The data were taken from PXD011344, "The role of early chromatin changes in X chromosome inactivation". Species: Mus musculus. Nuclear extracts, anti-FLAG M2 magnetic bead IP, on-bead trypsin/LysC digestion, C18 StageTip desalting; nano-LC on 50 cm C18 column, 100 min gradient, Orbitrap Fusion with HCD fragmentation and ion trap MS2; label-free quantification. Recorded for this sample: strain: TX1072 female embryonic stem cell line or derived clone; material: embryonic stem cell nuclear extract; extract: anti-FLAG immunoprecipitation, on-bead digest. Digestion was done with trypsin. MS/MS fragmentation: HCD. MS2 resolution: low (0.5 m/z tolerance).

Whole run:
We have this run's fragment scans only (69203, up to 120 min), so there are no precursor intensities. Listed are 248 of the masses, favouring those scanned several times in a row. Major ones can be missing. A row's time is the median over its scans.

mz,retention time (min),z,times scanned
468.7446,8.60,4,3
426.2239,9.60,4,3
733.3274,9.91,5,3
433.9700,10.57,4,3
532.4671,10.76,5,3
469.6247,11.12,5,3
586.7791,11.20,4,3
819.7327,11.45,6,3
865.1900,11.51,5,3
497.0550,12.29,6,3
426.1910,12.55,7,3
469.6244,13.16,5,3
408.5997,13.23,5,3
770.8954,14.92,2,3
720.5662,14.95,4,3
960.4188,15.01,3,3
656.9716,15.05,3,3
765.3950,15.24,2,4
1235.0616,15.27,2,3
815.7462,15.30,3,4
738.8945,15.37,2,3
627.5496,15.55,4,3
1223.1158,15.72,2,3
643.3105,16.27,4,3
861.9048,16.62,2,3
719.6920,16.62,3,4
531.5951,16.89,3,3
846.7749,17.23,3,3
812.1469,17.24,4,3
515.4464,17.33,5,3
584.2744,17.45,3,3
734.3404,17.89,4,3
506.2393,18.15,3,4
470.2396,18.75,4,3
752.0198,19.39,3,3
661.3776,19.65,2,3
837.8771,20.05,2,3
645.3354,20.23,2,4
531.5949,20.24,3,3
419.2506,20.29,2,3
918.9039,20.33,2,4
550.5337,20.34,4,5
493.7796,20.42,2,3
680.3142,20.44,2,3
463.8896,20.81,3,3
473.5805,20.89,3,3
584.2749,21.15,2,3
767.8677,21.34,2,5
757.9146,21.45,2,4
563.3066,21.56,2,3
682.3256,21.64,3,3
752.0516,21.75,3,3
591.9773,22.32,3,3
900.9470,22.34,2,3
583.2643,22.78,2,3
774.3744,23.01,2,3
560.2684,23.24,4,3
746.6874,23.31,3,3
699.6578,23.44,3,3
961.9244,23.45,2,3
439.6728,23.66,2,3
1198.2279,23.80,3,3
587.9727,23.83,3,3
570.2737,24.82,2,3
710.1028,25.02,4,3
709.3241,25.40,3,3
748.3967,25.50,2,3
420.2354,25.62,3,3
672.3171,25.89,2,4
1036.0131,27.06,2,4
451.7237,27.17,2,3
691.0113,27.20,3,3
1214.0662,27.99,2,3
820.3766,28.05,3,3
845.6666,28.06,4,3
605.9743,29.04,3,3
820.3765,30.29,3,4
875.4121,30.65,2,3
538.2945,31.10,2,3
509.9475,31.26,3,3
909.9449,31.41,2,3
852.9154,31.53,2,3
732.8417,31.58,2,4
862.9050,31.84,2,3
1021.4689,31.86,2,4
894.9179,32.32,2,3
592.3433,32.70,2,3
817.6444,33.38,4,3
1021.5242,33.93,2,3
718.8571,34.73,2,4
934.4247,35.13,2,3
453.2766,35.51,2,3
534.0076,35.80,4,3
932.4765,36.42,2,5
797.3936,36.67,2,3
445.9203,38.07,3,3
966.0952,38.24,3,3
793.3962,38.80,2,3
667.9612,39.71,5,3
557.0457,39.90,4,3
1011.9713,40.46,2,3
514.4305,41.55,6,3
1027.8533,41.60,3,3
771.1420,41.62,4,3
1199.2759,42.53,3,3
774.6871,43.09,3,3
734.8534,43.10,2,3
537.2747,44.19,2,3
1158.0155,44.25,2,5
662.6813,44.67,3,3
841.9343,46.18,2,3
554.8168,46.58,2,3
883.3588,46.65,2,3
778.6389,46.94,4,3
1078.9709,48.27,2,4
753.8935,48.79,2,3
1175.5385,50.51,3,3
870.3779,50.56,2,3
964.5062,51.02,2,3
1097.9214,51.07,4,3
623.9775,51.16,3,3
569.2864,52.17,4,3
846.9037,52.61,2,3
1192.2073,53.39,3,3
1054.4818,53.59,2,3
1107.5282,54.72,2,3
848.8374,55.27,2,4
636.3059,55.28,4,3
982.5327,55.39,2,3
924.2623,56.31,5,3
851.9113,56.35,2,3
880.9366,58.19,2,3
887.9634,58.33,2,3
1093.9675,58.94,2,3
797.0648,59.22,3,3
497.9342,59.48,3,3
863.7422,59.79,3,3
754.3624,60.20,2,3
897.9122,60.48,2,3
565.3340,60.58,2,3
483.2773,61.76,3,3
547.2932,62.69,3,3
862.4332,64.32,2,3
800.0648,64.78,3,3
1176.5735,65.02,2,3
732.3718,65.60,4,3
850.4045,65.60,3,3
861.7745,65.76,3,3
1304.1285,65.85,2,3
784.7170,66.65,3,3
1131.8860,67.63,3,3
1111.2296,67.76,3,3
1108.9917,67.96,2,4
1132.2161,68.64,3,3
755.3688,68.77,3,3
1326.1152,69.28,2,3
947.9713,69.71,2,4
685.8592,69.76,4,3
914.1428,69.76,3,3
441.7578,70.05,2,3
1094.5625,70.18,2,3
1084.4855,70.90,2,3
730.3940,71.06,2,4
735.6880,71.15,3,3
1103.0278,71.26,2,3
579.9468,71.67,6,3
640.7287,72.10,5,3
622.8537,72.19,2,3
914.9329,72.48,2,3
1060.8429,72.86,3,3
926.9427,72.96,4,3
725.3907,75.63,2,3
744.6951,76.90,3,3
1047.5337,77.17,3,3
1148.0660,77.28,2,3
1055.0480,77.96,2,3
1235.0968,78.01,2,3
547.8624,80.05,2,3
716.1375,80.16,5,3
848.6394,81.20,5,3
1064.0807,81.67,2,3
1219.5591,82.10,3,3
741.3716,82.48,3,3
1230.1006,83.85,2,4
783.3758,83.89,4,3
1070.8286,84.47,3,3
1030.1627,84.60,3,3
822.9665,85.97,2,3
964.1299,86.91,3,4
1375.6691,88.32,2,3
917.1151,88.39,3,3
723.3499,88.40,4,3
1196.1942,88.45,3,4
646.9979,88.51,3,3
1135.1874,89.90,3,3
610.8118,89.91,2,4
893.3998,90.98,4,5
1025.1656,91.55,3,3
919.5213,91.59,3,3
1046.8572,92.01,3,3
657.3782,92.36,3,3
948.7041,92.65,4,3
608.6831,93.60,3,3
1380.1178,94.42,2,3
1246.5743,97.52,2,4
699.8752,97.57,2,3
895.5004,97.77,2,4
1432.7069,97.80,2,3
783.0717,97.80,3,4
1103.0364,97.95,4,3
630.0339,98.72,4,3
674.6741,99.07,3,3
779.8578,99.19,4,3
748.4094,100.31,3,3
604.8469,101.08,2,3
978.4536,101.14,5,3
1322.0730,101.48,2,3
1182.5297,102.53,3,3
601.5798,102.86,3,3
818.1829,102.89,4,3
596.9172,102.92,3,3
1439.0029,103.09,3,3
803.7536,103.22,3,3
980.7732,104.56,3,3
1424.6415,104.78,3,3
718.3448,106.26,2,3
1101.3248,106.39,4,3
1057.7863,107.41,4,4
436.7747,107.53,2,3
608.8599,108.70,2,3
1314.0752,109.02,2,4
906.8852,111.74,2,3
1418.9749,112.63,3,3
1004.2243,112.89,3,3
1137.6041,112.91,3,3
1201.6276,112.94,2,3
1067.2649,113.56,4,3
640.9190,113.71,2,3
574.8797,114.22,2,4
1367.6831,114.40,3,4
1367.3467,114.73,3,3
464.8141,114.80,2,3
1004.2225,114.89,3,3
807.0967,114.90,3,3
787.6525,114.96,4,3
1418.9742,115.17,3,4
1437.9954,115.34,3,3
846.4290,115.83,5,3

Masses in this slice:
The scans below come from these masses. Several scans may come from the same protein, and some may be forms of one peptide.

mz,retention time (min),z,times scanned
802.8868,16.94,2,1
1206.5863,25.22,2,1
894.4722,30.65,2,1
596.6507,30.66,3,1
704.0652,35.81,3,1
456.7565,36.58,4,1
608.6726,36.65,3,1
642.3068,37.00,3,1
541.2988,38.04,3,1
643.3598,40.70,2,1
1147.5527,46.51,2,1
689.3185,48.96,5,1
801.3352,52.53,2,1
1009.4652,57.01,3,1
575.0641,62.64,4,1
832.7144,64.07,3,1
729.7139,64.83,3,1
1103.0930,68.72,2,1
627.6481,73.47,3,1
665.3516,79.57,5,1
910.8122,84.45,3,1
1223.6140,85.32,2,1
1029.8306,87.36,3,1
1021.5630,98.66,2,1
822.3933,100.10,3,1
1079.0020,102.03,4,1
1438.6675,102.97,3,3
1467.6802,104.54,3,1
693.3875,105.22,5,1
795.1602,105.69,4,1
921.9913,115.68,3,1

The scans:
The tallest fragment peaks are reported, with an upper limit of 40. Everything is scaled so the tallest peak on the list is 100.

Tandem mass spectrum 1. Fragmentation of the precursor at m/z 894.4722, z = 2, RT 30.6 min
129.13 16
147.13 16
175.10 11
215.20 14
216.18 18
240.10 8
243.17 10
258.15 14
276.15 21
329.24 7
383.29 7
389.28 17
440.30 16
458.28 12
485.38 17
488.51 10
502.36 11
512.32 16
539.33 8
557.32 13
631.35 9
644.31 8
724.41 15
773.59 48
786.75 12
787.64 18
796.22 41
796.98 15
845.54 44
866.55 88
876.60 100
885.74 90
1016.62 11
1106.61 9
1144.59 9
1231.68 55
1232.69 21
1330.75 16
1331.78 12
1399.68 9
Annotated peaks:
y1: 147.13
y2: 276.15
y3: 389.28
y4: 502.36
y5: 631.35
y8: 1016.62
y9: 1144.59
y10: 1231.68
y11: 1330.75
y13^2: 773.59
b2: 243.17
b4: 458.28
b5: 557.32
b6: 644.31
b12: 1399.68
y1-18: 129.13
y2-18: 258.15
y4-17: 485.38
b4-18: 440.30
b5-18: 539.33
a2: 215.20
p-18^2: 885.74
y10 iso1: 1232.69
y11 iso1: 1331.78
Ranking: {"ELSQVSQEQKELLEK": 0.99}
Protein: Cingulin-like protein 1 (Cgnl1, Q6AW69)

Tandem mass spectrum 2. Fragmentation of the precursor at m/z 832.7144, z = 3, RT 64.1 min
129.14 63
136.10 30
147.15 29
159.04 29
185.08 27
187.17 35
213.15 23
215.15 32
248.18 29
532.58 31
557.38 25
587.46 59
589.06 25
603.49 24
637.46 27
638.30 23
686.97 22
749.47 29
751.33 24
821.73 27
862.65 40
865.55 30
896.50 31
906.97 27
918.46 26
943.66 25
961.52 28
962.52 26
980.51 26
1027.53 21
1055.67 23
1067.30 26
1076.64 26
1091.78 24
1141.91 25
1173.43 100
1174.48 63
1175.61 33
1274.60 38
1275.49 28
Annotated peaks:
y1: 147.15
y7: 961.52
y8: 1076.64
y9: 1173.43
y9^2: 587.46
y10: 1274.60
y14^2: 865.55
y17^2: 1067.30
y1-18: 129.14
b6-18: 749.47
a2: 248.18
imm(Y): 136.10
y9 iso1: 1174.48
y10 iso1: 1275.49
Ranking: {"QFSQYIKNNVTPDMMEEMYK": 0.90}
Protein: Large ribosomal subunit protein uL18 (Rpl5, P47962)

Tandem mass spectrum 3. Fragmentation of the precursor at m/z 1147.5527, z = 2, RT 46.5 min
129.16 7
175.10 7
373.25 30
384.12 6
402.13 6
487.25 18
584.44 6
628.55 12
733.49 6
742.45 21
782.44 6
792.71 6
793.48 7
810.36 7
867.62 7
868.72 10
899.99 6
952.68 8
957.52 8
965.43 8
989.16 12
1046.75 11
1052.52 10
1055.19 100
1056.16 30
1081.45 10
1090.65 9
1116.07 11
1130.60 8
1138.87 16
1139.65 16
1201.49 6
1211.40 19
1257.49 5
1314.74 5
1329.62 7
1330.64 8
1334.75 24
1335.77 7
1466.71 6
Annotated peaks:
y3: 373.25
y4: 487.25
y8: 957.52
y10: 1201.49
y11: 1329.62
y12: 1466.71
b5: 402.13
b7: 628.55
b10: 965.43
b14^2: 733.49
y1-18: 129.16
b5-18: 384.12
b9-18: 810.36
p-18^2: 1138.87
Ranking: {"DAGSALLSLHQEDQENVNPEK": 0.90}
Protein: Cyclin-A2 (Ccna2, P51943)

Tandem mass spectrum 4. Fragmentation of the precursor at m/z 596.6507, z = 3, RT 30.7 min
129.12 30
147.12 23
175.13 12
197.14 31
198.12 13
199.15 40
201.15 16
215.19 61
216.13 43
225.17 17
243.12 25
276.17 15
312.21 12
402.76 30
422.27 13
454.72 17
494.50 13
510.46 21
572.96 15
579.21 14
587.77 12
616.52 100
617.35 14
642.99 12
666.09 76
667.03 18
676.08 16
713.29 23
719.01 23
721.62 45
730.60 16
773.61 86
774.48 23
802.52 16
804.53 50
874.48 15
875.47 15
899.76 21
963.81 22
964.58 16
Same neutral mass as scan 1, in a different charge state and at about the same time. The peaks in common include scan 1's b2, y1, y2 and y13^2.
Annotated peaks:
y1: 147.12
y2: 276.17
y9^2: 572.96
y10^2: 616.52
y11^2: 666.09
y13^2: 773.61
b2: 243.12
b10^2: 579.21
y1-18: 129.12
b2-18: 225.17
b3-18: 312.21
a2: 215.19
Ranking: {"ELSQVSQEQKELLEK": 0.99}
Protein: Cingulin-like protein 1 (Cgnl1, Q6AW69)

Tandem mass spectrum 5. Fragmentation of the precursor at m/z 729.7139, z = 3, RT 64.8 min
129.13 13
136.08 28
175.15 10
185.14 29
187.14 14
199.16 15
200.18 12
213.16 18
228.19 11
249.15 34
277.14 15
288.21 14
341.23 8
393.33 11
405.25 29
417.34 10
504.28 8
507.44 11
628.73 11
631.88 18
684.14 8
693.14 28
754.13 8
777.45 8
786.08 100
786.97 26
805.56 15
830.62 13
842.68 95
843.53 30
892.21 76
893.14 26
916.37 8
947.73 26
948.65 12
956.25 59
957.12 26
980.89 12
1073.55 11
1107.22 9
Annotated peaks:
y1: 175.15
y2: 288.21
y3: 417.34
y6^2: 393.33
y8^2: 507.44
y12^2: 786.08
y13^2: 842.68
y14^2: 892.21
y15^2: 956.25
b2: 277.14
b3: 405.25
b4: 504.28
a2: 249.15
y10^2 or b10-18^2: 628.73
y11^2 or b11-18^2: 693.14
imm(Y): 136.08
Ranking: {"YLQVLWQQDVEPRDELR": 0.99}
Protein: Ankyrin repeat domain-containing protein 54 (Ankrd54, Q91WK7)

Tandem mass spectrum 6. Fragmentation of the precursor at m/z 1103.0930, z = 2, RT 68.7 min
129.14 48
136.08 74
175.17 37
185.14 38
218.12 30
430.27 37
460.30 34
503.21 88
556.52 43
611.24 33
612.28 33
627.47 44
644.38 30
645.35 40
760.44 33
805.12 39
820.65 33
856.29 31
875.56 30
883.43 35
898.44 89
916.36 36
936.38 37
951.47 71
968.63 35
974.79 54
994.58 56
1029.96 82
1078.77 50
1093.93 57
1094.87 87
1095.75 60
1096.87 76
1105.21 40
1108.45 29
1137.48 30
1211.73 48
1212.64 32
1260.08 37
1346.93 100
Annotated peaks:
y2: 218.12
y4: 460.30
y8: 994.58
b8: 968.63
b9: 1096.87
b10: 1211.73
a1 or y1-18: 129.14
p-18^2: 1093.93
imm(Y): 136.08
b10 iso1: 1212.64
Ranking: {"RQLLEQSLKDLEYELEAK": 0.90}
Protein: Cingulin-like protein 1 (Cgnl1, Q6AW69)

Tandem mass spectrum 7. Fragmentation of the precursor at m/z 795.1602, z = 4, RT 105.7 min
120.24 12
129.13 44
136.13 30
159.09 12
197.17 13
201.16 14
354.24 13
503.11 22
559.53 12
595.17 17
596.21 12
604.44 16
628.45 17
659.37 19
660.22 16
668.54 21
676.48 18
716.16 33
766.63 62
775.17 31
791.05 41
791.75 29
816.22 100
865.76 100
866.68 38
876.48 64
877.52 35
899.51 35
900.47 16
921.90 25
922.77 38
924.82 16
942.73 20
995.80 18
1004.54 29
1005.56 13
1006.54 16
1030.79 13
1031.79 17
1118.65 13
Annotated peaks:
y5: 676.48
y7: 876.48
y8: 1004.54
y8^2: 503.11
y9^2: 559.53
y10^2: 595.17
y12^2: 716.16
y13^2: 766.63
y14^2: 816.22
y23^3: 899.51
b3: 354.24
b10^2: 604.44
b11^2: 668.54
b17^2: 995.80
a2: 197.17
y15^2 or y22^3: 865.76
y16^2 or b16-18^2: 921.90
p-18^4: 791.05
y7 iso1: 877.52
y8 iso1: 1005.56
Ranking: {"[Gln->pyro-Glu]-QLEETQHDKDQLVVTIEALKAELEQMR": 0.99}
Protein: Liprin-alpha 1 (Ppfia1, B8QI33)

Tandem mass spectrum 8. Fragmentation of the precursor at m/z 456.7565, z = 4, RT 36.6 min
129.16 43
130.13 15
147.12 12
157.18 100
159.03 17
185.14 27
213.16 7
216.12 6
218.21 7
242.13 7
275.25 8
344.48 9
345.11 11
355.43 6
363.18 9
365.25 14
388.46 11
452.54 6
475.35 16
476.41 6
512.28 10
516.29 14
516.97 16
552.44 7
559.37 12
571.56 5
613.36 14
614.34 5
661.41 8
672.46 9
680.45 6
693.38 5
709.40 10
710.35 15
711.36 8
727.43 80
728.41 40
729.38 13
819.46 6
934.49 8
Annotated peaks:
y1: 147.12
y2: 275.25
y3: 388.46
y4: 475.35
y5: 661.41
y7: 819.46
y8: 934.49
y9^2: 516.29
b4: 552.44
b5: 680.45
y1-18: 129.16
b12-17^2 or b12-18^2: 710.35
p-18^4: 452.54
imm(W): 159.03
y4 iso1: 476.41
Ranking: {"KFFEKLPDGTWSLKK": 0.99}
Protein: Dual specificity tyrosine-phosphorylation-regulated kinase 1A (Dyrk1a, Q61214)

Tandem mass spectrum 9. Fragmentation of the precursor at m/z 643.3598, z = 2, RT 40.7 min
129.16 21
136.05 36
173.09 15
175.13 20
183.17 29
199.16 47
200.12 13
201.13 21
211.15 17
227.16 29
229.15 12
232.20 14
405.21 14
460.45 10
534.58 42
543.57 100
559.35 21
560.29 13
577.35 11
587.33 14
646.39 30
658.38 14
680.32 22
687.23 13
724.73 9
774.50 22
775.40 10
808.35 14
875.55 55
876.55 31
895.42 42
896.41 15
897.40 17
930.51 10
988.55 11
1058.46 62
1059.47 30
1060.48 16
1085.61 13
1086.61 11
Annotated peaks:
y1: 175.13
y5: 559.35
y6: 646.39
y7: 774.50
y8: 875.55
y9: 988.55
y10: 1085.61
y10^2: 543.57
b2: 201.13
b2-18: 183.17
a2: 173.09
y7 iso1: 775.40
y8 iso1: 876.55
y10 iso1: 1086.61
Ranking: {"LSPLTQSPLSSR": 0.99}
Protein: Protein turtle homolog B (Igsf9b, E9PZ19)

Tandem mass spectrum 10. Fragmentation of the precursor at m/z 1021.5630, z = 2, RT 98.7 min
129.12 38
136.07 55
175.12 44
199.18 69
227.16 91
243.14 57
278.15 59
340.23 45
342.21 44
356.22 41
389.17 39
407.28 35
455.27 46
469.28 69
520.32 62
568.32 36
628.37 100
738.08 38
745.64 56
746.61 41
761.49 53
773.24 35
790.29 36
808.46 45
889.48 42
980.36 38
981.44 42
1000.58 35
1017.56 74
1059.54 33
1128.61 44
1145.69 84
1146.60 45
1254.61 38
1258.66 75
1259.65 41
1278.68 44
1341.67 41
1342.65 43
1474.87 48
Annotated peaks:
y2: 278.15
y3: 407.28
y4: 520.32
y6: 761.49
y7: 889.48
y8: 1017.56
y9: 1145.69
y10: 1258.66
y12: 1474.87
y12^2: 738.08
b2: 227.16
b3: 340.23
b4: 469.28
b5: 568.32
y1-18: 129.12
a2: 199.18
y9 iso1: 1146.60
y10 iso1: 1259.65
Ranking: {"LILEVSELQQQLQLEMK": 0.99}
Protein: Cingulin-like protein 1 (Cgnl1, Q6AW69)

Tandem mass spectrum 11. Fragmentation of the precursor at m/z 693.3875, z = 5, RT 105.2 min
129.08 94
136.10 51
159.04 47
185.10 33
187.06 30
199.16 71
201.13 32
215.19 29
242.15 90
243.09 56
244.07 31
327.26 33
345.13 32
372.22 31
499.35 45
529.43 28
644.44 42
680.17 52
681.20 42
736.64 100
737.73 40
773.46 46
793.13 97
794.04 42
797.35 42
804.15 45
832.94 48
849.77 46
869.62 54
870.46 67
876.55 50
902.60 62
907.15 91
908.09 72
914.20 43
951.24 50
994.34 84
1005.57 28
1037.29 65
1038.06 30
Annotated peaks:
y4: 529.43
y5: 644.44
y6: 773.46
y12^2: 736.64
y13^2: 793.13
y15^2: 907.15
y21^3: 832.94
y24^3: 951.24
y26^3: 1037.29
b2: 129.08
b3: 242.15
Ranking: {"GALIEELLQAKQDLQDLLIAKEEQEDLLRK": 0.90}
Protein: Cingulin-like protein 1 (Cgnl1, Q6AW69)

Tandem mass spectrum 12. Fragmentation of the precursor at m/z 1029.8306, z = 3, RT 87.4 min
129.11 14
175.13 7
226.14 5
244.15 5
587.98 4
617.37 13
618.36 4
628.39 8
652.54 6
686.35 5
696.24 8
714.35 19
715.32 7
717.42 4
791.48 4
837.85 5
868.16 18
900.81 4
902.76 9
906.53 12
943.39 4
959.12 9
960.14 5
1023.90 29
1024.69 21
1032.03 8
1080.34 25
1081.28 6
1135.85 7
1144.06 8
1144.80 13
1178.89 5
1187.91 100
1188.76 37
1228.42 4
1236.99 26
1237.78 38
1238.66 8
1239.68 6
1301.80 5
Annotated peaks:
y1: 175.13
y5: 617.37
y10^2: 587.98
y11^2: 652.54
y14^2: 837.85
y15^2: 902.76
y16^2: 959.12
y18^2: 1080.34
y19^2: 1144.06
y20^2: 1187.91
y21^2: 1236.99
y22^3: 868.16
y23^3: 906.53
b6: 714.35
b2-17: 226.14
b6-18: 696.24
a6: 686.35
y5 iso1: 618.36
Ranking: {"[Gln->pyro-Glu]-QMEDKVSQLEIELEEERTNADLLSER": 0.99}
Protein: Cingulin-like protein 1 (Cgnl1, Q6AW69)

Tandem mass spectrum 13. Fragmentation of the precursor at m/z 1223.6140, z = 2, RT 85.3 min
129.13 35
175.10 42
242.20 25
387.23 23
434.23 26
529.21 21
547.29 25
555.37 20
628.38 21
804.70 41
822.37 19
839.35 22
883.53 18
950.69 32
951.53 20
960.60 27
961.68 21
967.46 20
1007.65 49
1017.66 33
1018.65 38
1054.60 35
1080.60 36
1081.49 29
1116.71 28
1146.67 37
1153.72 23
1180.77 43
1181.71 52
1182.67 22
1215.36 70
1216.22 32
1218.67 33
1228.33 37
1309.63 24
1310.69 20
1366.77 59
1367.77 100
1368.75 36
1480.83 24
Annotated peaks:
y1: 175.10
y3: 387.23
y8: 960.60
y9: 1017.66
y10: 1180.77
y11: 1309.63
y12: 1366.77
y14^2: 804.70
y16^2: 950.69
b4: 434.23
b5: 547.29
b7: 839.35
b8: 967.46
b9: 1080.60
b5-18: 529.21
b7-17: 822.37
b9 iso1: 1081.49
y11 iso1: 1310.69
Ranking: {"TNCDLYEKLGEYGFQNAILVR": 0.90}
Protein: Albumin (Alb, P07724)

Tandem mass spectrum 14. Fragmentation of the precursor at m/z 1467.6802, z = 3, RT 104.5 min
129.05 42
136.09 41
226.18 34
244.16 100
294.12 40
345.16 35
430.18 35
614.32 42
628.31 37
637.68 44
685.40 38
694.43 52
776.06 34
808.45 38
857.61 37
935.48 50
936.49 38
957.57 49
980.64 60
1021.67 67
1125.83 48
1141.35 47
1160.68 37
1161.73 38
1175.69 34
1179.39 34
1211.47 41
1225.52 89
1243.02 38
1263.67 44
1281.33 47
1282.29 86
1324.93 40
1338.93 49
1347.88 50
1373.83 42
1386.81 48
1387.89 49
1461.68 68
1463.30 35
Annotated peaks:
y2: 244.16
y3: 345.16
b2: 294.12
b7: 935.48
b9: 1161.73
b11: 1387.89
b11^2: 694.43
b12^2: 776.06
b13^2: 857.61
b15^2: 957.57
b16^2: 1021.67
b18^2: 1160.68
b19^2: 1225.52
b35^3: 1386.81
y2-18: 226.18
a1 or y1-18: 129.05
p-18^3: 1461.68
imm(Y): 136.09
Ranking: {"RHPYFYAPELLYYAEQYN[Deamidated]EILTQCCAEADKESCLTPK": 0.55, "RHPYFYAPELLYYAEQ[Deamidated]YNEILTQCCAEADKESCLTPK": 0.20, "RHPYFYAPELLYYAEQYNEILTQ[Deamidated]CCAEADKESCLTPK": 0.05, "RHPYFYAPELLYYAEQYNEILTQCCAEADKESCLTPK selected as M+1": 0.05}
Protein: Albumin (Alb, P07724)

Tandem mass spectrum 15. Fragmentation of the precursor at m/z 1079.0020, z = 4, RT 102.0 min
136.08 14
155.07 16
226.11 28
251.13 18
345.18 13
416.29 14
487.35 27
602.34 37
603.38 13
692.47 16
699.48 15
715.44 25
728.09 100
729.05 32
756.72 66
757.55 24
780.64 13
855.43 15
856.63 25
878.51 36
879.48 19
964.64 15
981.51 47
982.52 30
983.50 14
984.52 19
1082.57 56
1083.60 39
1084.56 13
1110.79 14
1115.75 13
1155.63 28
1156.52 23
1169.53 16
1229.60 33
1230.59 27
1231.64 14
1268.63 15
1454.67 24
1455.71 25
Annotated peaks:
y4: 416.29
y5: 487.35
y6: 602.34
y7: 715.44
y8: 878.51
y9: 981.51
y10: 1082.57
y11: 1229.60
y14: 1454.67
y14^2: 728.09
b4^2: 226.11
b6: 692.47
b7: 855.43
b8: 984.52
b10: 1169.53
b11: 1268.63
b12^2: 699.48
b20^2: 1115.75
imm(Y): 136.08
y6 iso1: 603.38
y8 iso1: 879.48
y9 iso1: 982.52
y10 iso1: 1083.60
y14 iso1: 1455.71
Ranking: {"FGMDKIYEGQVEVNGGEYNVESIDGQPGAFTCYLDAGLAR": 0.90}
Protein: Large ribosomal subunit protein uL18 (Rpl5, P47962)

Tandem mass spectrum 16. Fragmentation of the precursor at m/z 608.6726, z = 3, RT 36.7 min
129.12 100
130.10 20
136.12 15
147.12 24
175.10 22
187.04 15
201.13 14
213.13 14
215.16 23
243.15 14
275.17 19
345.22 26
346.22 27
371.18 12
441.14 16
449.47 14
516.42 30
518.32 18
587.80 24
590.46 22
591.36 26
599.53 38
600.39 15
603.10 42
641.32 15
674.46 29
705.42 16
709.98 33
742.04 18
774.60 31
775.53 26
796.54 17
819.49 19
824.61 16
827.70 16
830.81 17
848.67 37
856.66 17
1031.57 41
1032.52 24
Same neutral mass as scan 8, in a different charge state and at about the same time. Shared peaks include that scan's y1, y2, y7 and y9^2.
Annotated peaks:
y1: 147.12
y2: 275.17
y7: 819.49
y9: 1031.57
y9^2: 516.42
y13^2: 774.60
y14^2: 848.67
y1-18: 129.12
y3-17: 371.18
b12-18^2: 709.98
p-18^3: 603.10
y9 iso1: 1032.52
Ranking: {"KFFEKLPDGTWSLKK": 0.90}
Protein: Dual specificity tyrosine-phosphorylation-regulated kinase 1A (Dyrk1a, Q61214)

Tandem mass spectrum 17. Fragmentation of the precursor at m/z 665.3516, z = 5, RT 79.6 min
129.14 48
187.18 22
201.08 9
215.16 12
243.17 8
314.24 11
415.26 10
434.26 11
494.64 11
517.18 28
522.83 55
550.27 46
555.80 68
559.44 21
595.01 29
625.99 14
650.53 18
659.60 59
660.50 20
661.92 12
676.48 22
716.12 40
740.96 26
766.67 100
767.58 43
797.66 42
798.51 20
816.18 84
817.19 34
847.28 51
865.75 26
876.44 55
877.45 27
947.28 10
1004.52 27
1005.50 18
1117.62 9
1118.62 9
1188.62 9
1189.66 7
Against scan 7, this peptide measures about 145.11 Da heavier. Recurring here: scan 7's y5, y7, y8, y10^2, y12^2, y13^2 and y14^2. Shifted by that mass, divided by the ion's charge: scan 7's b11^2 to 740.96 (b12^2 here).
Annotated peaks:
y3: 434.26
y5: 676.48
y7: 876.44
y8: 1004.52
y9: 1117.62
y10: 1188.62
y10^2: 595.01
y11^2: 659.60
y12^2: 716.12
y13^2: 766.67
y14^2: 816.18
b2^2: 129.14
b12^2: 740.96
b13^2: 797.66
b14^2: 847.28
b16^2: 947.28
y15^2 or y22^3: 865.75
p-18^5: 661.92
y7 iso1: 877.45
y8 iso1: 1005.50
y10 iso1: 1189.66
Ranking: {"KQLEETQHDKDQLVVTIEALKAELEQMR": 0.99}
Protein: Liprin-alpha 1 (Ppfia1, B8QI33)

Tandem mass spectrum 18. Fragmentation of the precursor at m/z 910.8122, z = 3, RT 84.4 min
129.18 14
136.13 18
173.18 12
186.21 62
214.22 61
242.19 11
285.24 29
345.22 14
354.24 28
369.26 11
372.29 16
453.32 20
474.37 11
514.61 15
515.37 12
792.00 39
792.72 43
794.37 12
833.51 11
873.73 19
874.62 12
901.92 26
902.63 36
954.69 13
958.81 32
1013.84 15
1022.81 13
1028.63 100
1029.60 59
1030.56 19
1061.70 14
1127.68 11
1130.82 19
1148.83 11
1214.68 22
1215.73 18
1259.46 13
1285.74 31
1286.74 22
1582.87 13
Annotated peaks:
y7: 794.37
y9: 1028.63
y10: 1127.68
y11: 1214.68
y12: 1285.74
y15: 1582.87
y15^2: 792.00
y16^2: 873.73
y17^2: 901.92
y18^2: 958.81
y19^2: 1022.81
y21^2: 1130.82
y24^2: 1259.46
b2: 214.22
b3: 285.24
b4: 372.29
y1-18: 129.18
y19-18^2: 1013.84
b5-18: 453.32
a2: 186.21
b4-18 or y6^2: 354.24
imm(Y): 136.13
y9 iso1: 1029.60
y11 iso1: 1215.73
y12 iso1: 1286.74
Ranking: {"NVASVCLQIGYPTVASVPHSIINGYK": 0.99}
Protein: Large ribosomal subunit protein uL10 (Rplp0, P14869)

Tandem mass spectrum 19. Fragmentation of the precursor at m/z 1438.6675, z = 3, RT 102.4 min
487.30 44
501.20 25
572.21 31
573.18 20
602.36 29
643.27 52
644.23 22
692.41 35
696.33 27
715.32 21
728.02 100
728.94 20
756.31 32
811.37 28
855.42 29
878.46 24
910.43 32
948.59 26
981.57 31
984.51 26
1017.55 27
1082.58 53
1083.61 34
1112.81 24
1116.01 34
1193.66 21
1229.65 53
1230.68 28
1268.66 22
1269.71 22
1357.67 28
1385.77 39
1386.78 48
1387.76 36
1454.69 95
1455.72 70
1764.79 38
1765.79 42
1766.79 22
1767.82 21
Annotated peaks:
y5: 487.30
y6: 602.36
y7: 715.32
y8: 878.46
y9: 981.57
y10: 1082.58
y11: 1229.65
y13: 1357.67
y14: 1454.69
y14^2: 728.02
b6: 692.41
b7: 855.42
b8: 984.51
b11: 1268.66
b20^2: 1116.01
y10 iso1: 1083.61
b11 iso1: 1269.71
y14 iso1: 1455.72
Ranking: {"FGMDKIYEGQVEVNGGEYNVESIDGQPGAFTCYLDAGLAR selected as M+1": 0.60, "FGMDKIYEGQVEVN[Deamidated]GGEYNVESIDGQPGAFTCYLDAGLAR": 0.20}
Protein: Large ribosomal subunit protein uL18 (Rpl5, P47962), if the peptide is right

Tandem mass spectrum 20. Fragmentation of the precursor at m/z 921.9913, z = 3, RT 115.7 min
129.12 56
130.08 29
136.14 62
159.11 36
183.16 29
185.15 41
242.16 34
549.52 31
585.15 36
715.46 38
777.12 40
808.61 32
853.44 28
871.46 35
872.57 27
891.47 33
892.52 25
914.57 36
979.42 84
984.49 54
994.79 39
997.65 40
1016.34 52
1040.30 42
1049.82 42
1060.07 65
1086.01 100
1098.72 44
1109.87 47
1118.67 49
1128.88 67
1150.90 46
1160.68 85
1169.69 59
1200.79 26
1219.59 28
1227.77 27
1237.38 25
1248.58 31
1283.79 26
Annotated peaks: nothing assigned
Ranking: not identified

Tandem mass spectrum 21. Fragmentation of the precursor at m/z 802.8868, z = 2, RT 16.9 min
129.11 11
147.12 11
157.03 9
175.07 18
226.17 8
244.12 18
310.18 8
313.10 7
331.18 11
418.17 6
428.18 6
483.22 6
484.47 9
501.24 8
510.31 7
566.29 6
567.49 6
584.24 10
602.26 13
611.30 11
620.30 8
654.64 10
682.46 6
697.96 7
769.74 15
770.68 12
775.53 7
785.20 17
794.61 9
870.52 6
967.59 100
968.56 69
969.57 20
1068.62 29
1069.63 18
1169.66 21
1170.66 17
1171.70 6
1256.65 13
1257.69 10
Annotated peaks:
y2: 310.18
y4: 510.31
y5: 611.30
y6: 682.46
y8: 870.52
y9: 967.59
y9^2: 484.47
y10: 1068.62
y11: 1169.66
y12: 1256.65
b2: 175.07
y1-18: 129.11
b2-18: 157.03
b3-18: 244.12
b4-18: 331.18
b5-18: 418.17
b7-18: 620.30
y1 or a2: 147.12
y9 iso1: 968.56
y10 iso1: 1069.63
y11 iso1: 1170.66
y12 iso1: 1257.69
Ranking: {"SSSSSTTPTSATSLYK": 0.99}
Protein: Cingulin-like protein 1 (Cgnl1, Q6AW69)

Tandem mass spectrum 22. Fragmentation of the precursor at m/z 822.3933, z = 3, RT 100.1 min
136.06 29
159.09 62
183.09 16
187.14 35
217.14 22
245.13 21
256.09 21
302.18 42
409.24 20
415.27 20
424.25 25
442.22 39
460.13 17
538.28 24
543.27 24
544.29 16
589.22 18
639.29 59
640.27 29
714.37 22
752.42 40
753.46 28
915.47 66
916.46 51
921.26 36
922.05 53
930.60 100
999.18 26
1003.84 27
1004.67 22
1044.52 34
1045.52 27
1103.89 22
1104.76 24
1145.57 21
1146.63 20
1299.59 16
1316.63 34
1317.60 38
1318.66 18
Annotated peaks:
y3: 409.24
y4: 538.28
y5: 639.29
y6: 752.42
y7: 915.47
y8: 1044.52
y9: 1145.57
y11: 1316.63
y17^2: 1003.84
b2: 187.14
b3: 302.18
b5: 460.13
y2-17: 245.13
y11-17: 1299.59
b5-18: 442.22
b6-18: 589.22
a2: 159.09
imm(Y): 136.06
y5 iso1: 640.27
y8 iso1: 1045.52
Ranking: {"SVDSAFPFGLQGNTEYLTEFSR": 0.99}
Protein: Cingulin-like protein 1 (Cgnl1, Q6AW69)

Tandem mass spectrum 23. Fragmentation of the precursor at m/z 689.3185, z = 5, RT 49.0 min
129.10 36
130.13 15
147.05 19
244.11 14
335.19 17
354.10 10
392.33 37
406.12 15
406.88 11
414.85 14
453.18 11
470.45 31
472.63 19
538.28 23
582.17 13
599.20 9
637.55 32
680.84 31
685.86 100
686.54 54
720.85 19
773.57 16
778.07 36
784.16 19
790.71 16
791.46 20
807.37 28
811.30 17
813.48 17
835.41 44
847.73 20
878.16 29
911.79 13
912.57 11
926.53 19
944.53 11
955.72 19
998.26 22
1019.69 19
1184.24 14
Annotated peaks:
y1: 147.05
y3: 335.19
y7: 807.37
y8: 944.53
y8^2: 472.63
y9^2: 538.28
y18^3: 720.85
y21^3: 835.41
b6: 811.30
b6^2: 406.12
b7^2: 470.45
b14^3: 599.20
b15^2: 955.72
b15^3: 637.55
b16^2: 1019.69
b19^2: 1184.24
b24^3: 998.26
y1-18: 129.10
y8-18: 926.53
p-18^5: 685.86
Ranking: {"MEREQHQTEIRDLQDQLSEMHDELDSTK selected as M+1": 0.80}
Protein: Cingulin-like protein 1 (Cgnl1, Q6AW69), if the peptide is right

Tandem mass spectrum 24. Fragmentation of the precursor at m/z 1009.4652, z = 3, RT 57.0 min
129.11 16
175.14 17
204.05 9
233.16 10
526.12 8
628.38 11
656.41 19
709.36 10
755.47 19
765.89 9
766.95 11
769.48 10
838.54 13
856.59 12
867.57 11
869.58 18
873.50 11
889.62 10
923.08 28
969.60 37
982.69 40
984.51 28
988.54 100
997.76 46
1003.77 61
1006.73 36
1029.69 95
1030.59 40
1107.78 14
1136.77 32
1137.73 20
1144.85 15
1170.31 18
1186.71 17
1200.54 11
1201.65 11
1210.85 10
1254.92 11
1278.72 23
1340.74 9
Annotated peaks:
y1: 175.14
y7: 867.57
y12^2: 766.95
y17^2: 1029.69
y19^2: 1136.77
y21^2: 1254.92
y24^3: 923.08
b6: 656.41
b7: 755.47
b8: 856.59
b9: 969.60
b16^2: 869.58
b8-18: 838.54
a2: 233.16
a6: 628.38
p-18^3: 1003.77
Ranking: {"FLSNGHVTIPGQQDKDM[Oxidation]FQETMEAMR": 0.90}
Protein: Myosin-9 (Myh9, Q8VDD5)

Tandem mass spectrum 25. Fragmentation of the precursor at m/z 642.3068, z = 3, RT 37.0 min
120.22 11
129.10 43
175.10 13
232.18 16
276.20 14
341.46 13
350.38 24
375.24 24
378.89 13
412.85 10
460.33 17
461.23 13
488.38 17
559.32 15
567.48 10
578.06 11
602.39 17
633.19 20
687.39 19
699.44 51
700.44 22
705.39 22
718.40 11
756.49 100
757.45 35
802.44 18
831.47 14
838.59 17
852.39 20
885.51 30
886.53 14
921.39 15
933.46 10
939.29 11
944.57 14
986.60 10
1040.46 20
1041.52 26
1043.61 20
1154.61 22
Annotated peaks:
y1: 175.10
y2: 276.20
y3: 375.24
y4: 488.38
y5: 602.39
y6: 699.44
y6^2: 350.38
y7: 756.49
y7^2: 378.89
y8: 885.51
y9: 986.60
b7: 705.39
b8: 852.39
b9: 939.29
b10: 1040.46
b7-18: 687.39
b9-18: 921.39
imm(F): 120.22
y6 iso1: 700.44
y7 iso1: 757.45
y8 iso1: 886.53
Ranking: {"AADKDTCFSTEGPNLVTR": 0.99}
Protein: Albumin (Alb, P07724)

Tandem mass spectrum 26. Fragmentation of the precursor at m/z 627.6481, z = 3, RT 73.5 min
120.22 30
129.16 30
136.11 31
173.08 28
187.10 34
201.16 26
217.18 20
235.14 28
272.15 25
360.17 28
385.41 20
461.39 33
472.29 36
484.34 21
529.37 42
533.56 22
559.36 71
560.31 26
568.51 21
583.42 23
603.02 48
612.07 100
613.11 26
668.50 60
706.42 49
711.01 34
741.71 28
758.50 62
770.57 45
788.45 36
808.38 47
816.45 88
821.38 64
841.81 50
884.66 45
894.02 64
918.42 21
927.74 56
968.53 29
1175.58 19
Annotated peaks:
y2: 272.15
y3: 385.41
y4: 472.29
y5: 559.36
y6: 706.42
y7: 821.38
y8: 968.53
y9^2: 533.56
b2: 129.16
b8: 816.45
b11: 1175.58
imm(F): 120.22
y5 iso1: 560.31
Ranking: {"AGEARPSFPFDFSSLPR": 0.99}
Protein: Mdm2-binding protein (Mtbp, Q8BJS8)

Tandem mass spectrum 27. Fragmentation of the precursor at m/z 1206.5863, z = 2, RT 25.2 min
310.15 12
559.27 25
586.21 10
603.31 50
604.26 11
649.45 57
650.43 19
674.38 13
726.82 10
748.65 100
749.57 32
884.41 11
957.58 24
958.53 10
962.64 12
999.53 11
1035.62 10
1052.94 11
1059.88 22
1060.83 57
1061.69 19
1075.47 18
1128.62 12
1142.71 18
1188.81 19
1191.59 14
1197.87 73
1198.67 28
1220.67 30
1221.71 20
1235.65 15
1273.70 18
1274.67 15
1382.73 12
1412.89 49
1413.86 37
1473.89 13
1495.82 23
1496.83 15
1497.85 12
Annotated peaks:
y6: 603.31
y7: 674.38
y20^2: 1035.62
y22^2: 1142.71
b5: 559.27
b9: 957.58
b11: 1128.62
y6-17: 586.21
p-18^2: 1197.87
y6 iso1: 604.26
b9 iso1: 958.53
Ranking: {"KTLTDGLLDGNHEQESAPSTNGK": 0.90}
Protein: Liprin-alpha 1 (Ppfia1, B8QI33)

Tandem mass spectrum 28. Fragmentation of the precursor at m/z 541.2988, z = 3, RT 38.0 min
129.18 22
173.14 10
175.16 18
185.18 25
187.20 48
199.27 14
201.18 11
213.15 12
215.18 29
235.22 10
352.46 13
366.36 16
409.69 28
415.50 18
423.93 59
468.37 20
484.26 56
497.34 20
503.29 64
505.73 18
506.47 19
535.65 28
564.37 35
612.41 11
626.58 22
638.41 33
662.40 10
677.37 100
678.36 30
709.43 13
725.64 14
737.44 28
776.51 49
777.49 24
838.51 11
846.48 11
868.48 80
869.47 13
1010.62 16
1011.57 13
Annotated peaks:
y1: 175.16
y4: 564.37
y5: 677.37
y6: 776.51
y8: 1010.62
y8^2: 505.73
y10^2: 626.58
y12^2: 725.64
y12^3: 484.26
y13^3: 503.29
b2: 173.14
b6: 612.41
b7: 709.43
b8: 846.48
b8^2: 423.93
p-18^3: 535.65
y5 iso1: 678.36
y6 iso1: 777.49
y8 iso1: 1011.57
Ranking: {"DGPTKLPHVLNFQR": 0.99}
Protein: Cingulin-like protein 1 (Cgnl1, Q6AW69)

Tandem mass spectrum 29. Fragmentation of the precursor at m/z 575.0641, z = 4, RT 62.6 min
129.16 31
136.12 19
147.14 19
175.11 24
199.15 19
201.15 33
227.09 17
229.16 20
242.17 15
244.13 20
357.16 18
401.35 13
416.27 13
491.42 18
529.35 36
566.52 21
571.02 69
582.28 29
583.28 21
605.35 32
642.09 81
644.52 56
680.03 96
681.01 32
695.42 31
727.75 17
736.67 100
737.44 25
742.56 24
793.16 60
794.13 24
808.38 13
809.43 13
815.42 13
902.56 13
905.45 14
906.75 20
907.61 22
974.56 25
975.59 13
Compared with scan 11, the neutral mass is about 1165.67 Da lighter. The peaks in common include scan 11's y4, y12^2 and y13^2.
Annotated peaks:
y1: 147.14
y3: 416.27
y4: 529.35
y11^2: 680.03
y12^2: 736.67
y12^3: 491.42
y13^2: 793.16
y15^3: 605.35
b2: 244.13
b3: 357.16
y1-18: 129.16
b2-17: 227.09
b5-18: 582.28
b6-18: 695.42
b7-18: 808.38
b7-17: 809.43
y5 or y10^2: 644.52
Ranking: {"QDLQDLLIAKEEQEDLLRK": 0.99}
Protein: Cingulin-like protein 1 (Cgnl1, Q6AW69)

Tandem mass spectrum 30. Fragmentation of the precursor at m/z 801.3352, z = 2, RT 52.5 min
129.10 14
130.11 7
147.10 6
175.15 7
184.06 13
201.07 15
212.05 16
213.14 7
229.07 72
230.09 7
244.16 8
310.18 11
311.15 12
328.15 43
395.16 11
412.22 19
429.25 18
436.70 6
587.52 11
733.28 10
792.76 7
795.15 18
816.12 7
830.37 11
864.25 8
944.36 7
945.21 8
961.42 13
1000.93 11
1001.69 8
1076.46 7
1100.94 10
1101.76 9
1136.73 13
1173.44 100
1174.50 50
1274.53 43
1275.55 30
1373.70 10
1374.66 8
Relative to scan 2, the neutral mass is about 894.47 Da lighter. Shared peaks include that scan's y1, y7, y8, y9, y9^2 and y10.
Annotated peaks:
y1: 147.10
y6: 830.37
y7: 961.42
y8: 1076.46
y9: 1173.44
y9^2: 587.52
y10: 1274.53
y11: 1373.70
b2: 229.07
b3: 328.15
b4: 429.25
y1-18: 129.10
y7-17: 944.36
b2-17: 212.05
b3-17: 311.15
b4-17: 412.22
a2: 201.07
y2 or b3-18: 310.18
y9 iso1: 1174.50
y10 iso1: 1275.55
y11 iso1: 1374.66
Ranking: {"NNVTPDMMEEMYK": 0.99}
Protein: Large ribosomal subunit protein uL18 (Rpl5, P47962)

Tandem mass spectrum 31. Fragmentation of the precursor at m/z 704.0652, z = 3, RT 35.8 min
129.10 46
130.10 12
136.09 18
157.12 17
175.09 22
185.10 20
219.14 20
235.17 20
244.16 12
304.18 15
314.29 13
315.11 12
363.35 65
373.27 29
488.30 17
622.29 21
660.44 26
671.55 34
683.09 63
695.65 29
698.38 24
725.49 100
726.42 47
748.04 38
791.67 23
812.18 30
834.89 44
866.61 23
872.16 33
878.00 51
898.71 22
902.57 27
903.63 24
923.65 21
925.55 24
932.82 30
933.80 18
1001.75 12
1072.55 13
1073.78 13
Annotated peaks:
y1: 175.09
y6: 725.49
y6^2: 363.35
y8: 925.55
y15^2: 748.04
y16^2: 812.18
y19^2: 932.82
y19^3: 622.29
b3: 304.18
b5: 488.30
b12: 1072.55
y1-18: 157.12
y19-18^2: 923.65
a2: 219.14
p-18^3: 698.38
y6 iso1: 726.42
Ranking: {"VFGALKGAVDGGLSIPHSTKR": 0.90}
Protein: Large ribosomal subunit protein uL18 (Rpl5, P47962)

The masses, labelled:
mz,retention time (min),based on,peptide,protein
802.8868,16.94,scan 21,SSSSSTTPTSATSLYK,Cgnl1
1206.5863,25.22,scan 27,KTLTDGLLDGNHEQESAPSTNGK,Ppfia1
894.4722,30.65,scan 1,ELSQVSQEQKELLEK,Cgnl1
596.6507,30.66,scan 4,ELSQVSQEQKELLEK,Cgnl1
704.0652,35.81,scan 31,VFGALKGAVDGGLSIPHSTKR,Rpl5
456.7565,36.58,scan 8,KFFEKLPDGTWSLKK,Dyrk1a
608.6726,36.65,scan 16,KFFEKLPDGTWSLKK,Dyrk1a
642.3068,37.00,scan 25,AADKDTCFSTEGPNLVTR,Alb
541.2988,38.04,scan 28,DGPTKLPHVLNFQR,Cgnl1
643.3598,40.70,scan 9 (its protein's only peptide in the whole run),LSPLTQSPLSSR,Igsf9b (rests on one peptide)
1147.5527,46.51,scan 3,DAGSALLSLHQEDQENVNPEK,Ccna2
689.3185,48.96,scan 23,MEREQHQTEIRDLQDQLSEMHDELDSTK selected as M+1 (uncertain),"Cgnl1, if the peptide is right"
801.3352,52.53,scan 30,NNVTPDMMEEMYK,Rpl5
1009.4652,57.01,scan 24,FLSNGHVTIPGQQDKDM[Oxidation]FQETMEAMR,Myh9
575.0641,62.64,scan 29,QDLQDLLIAKEEQEDLLRK,Cgnl1
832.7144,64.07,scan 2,QFSQYIKNNVTPDMMEEMYK,Rpl5
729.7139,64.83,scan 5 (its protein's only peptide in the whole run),YLQVLWQQDVEPRDELR,Ankrd54 (rests on one peptide)
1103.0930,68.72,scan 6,RQLLEQSLKDLEYELEAK,Cgnl1
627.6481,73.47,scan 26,AGEARPSFPFDFSSLPR,Mtbp
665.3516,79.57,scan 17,KQLEETQHDKDQLVVTIEALKAELEQMR,Ppfia1
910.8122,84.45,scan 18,NVASVCLQIGYPTVASVPHSIINGYK,Rplp0
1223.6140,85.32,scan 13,TNCDLYEKLGEYGFQNAILVR,Alb
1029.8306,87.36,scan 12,[Gln->pyro-Glu]-QMEDKVSQLEIELEEERTNADLLSER,Cgnl1
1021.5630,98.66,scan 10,LILEVSELQQQLQLEMK,Cgnl1
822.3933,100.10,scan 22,SVDSAFPFGLQGNTEYLTEFSR,Cgnl1
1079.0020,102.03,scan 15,FGMDKIYEGQVEVNGGEYNVESIDGQPGAFTCYLDAGLAR,Rpl5
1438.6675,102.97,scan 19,FGMDKIYEGQVEVNGGEYNVESIDGQPGAFTCYLDAGLAR selected as M+1 (uncertain),"Rpl5, if the peptide is right"
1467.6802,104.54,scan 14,RHPYFYAPELLYYAEQYN[Deamidated]EILTQCCAEADKESCLTPK (modification uncertain),Alb
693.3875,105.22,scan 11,GALIEELLQAKQDLQDLLIAKEEQEDLLRK,Cgnl1
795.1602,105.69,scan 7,[Gln->pyro-Glu]-QLEETQHDKDQLVVTIEALKAELEQMR,Ppfia1
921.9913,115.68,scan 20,unlabelled,-

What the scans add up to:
- Scans 1, 4, 6, 10, 11, 12, 21, 22, 28 and 29: 9 peptides of Cingulin-like protein 1 (Cgnl1, Q6AW69). These scans cover residues 135-148, 297-312, 389-410, 615-631, 722-751, 903-917, 1031-1048 and 1061-1086 of its 1297 residues. Scan 23 may belong here too.
- Scans 2, 15, 30 and 31: 4 peptides of Large ribosomal subunit protein uL18 (Rpl5, P47962). These scans cover residues 113-152, 159-179 and 222-241 of its 297 residues. Scan 19 may belong here too.
- Scans 7, 17 and 27: 3 peptides of Liprin-alpha 1 (Ppfia1, B8QI33). These scans cover residues 214-236 and 512-539 of its 1267 residues.
- Scans 13, 14 and 25: 3 peptides of Albumin (Alb, P07724). These scans cover residues 169-205, 414-434 and 585-602 of its 608 residues.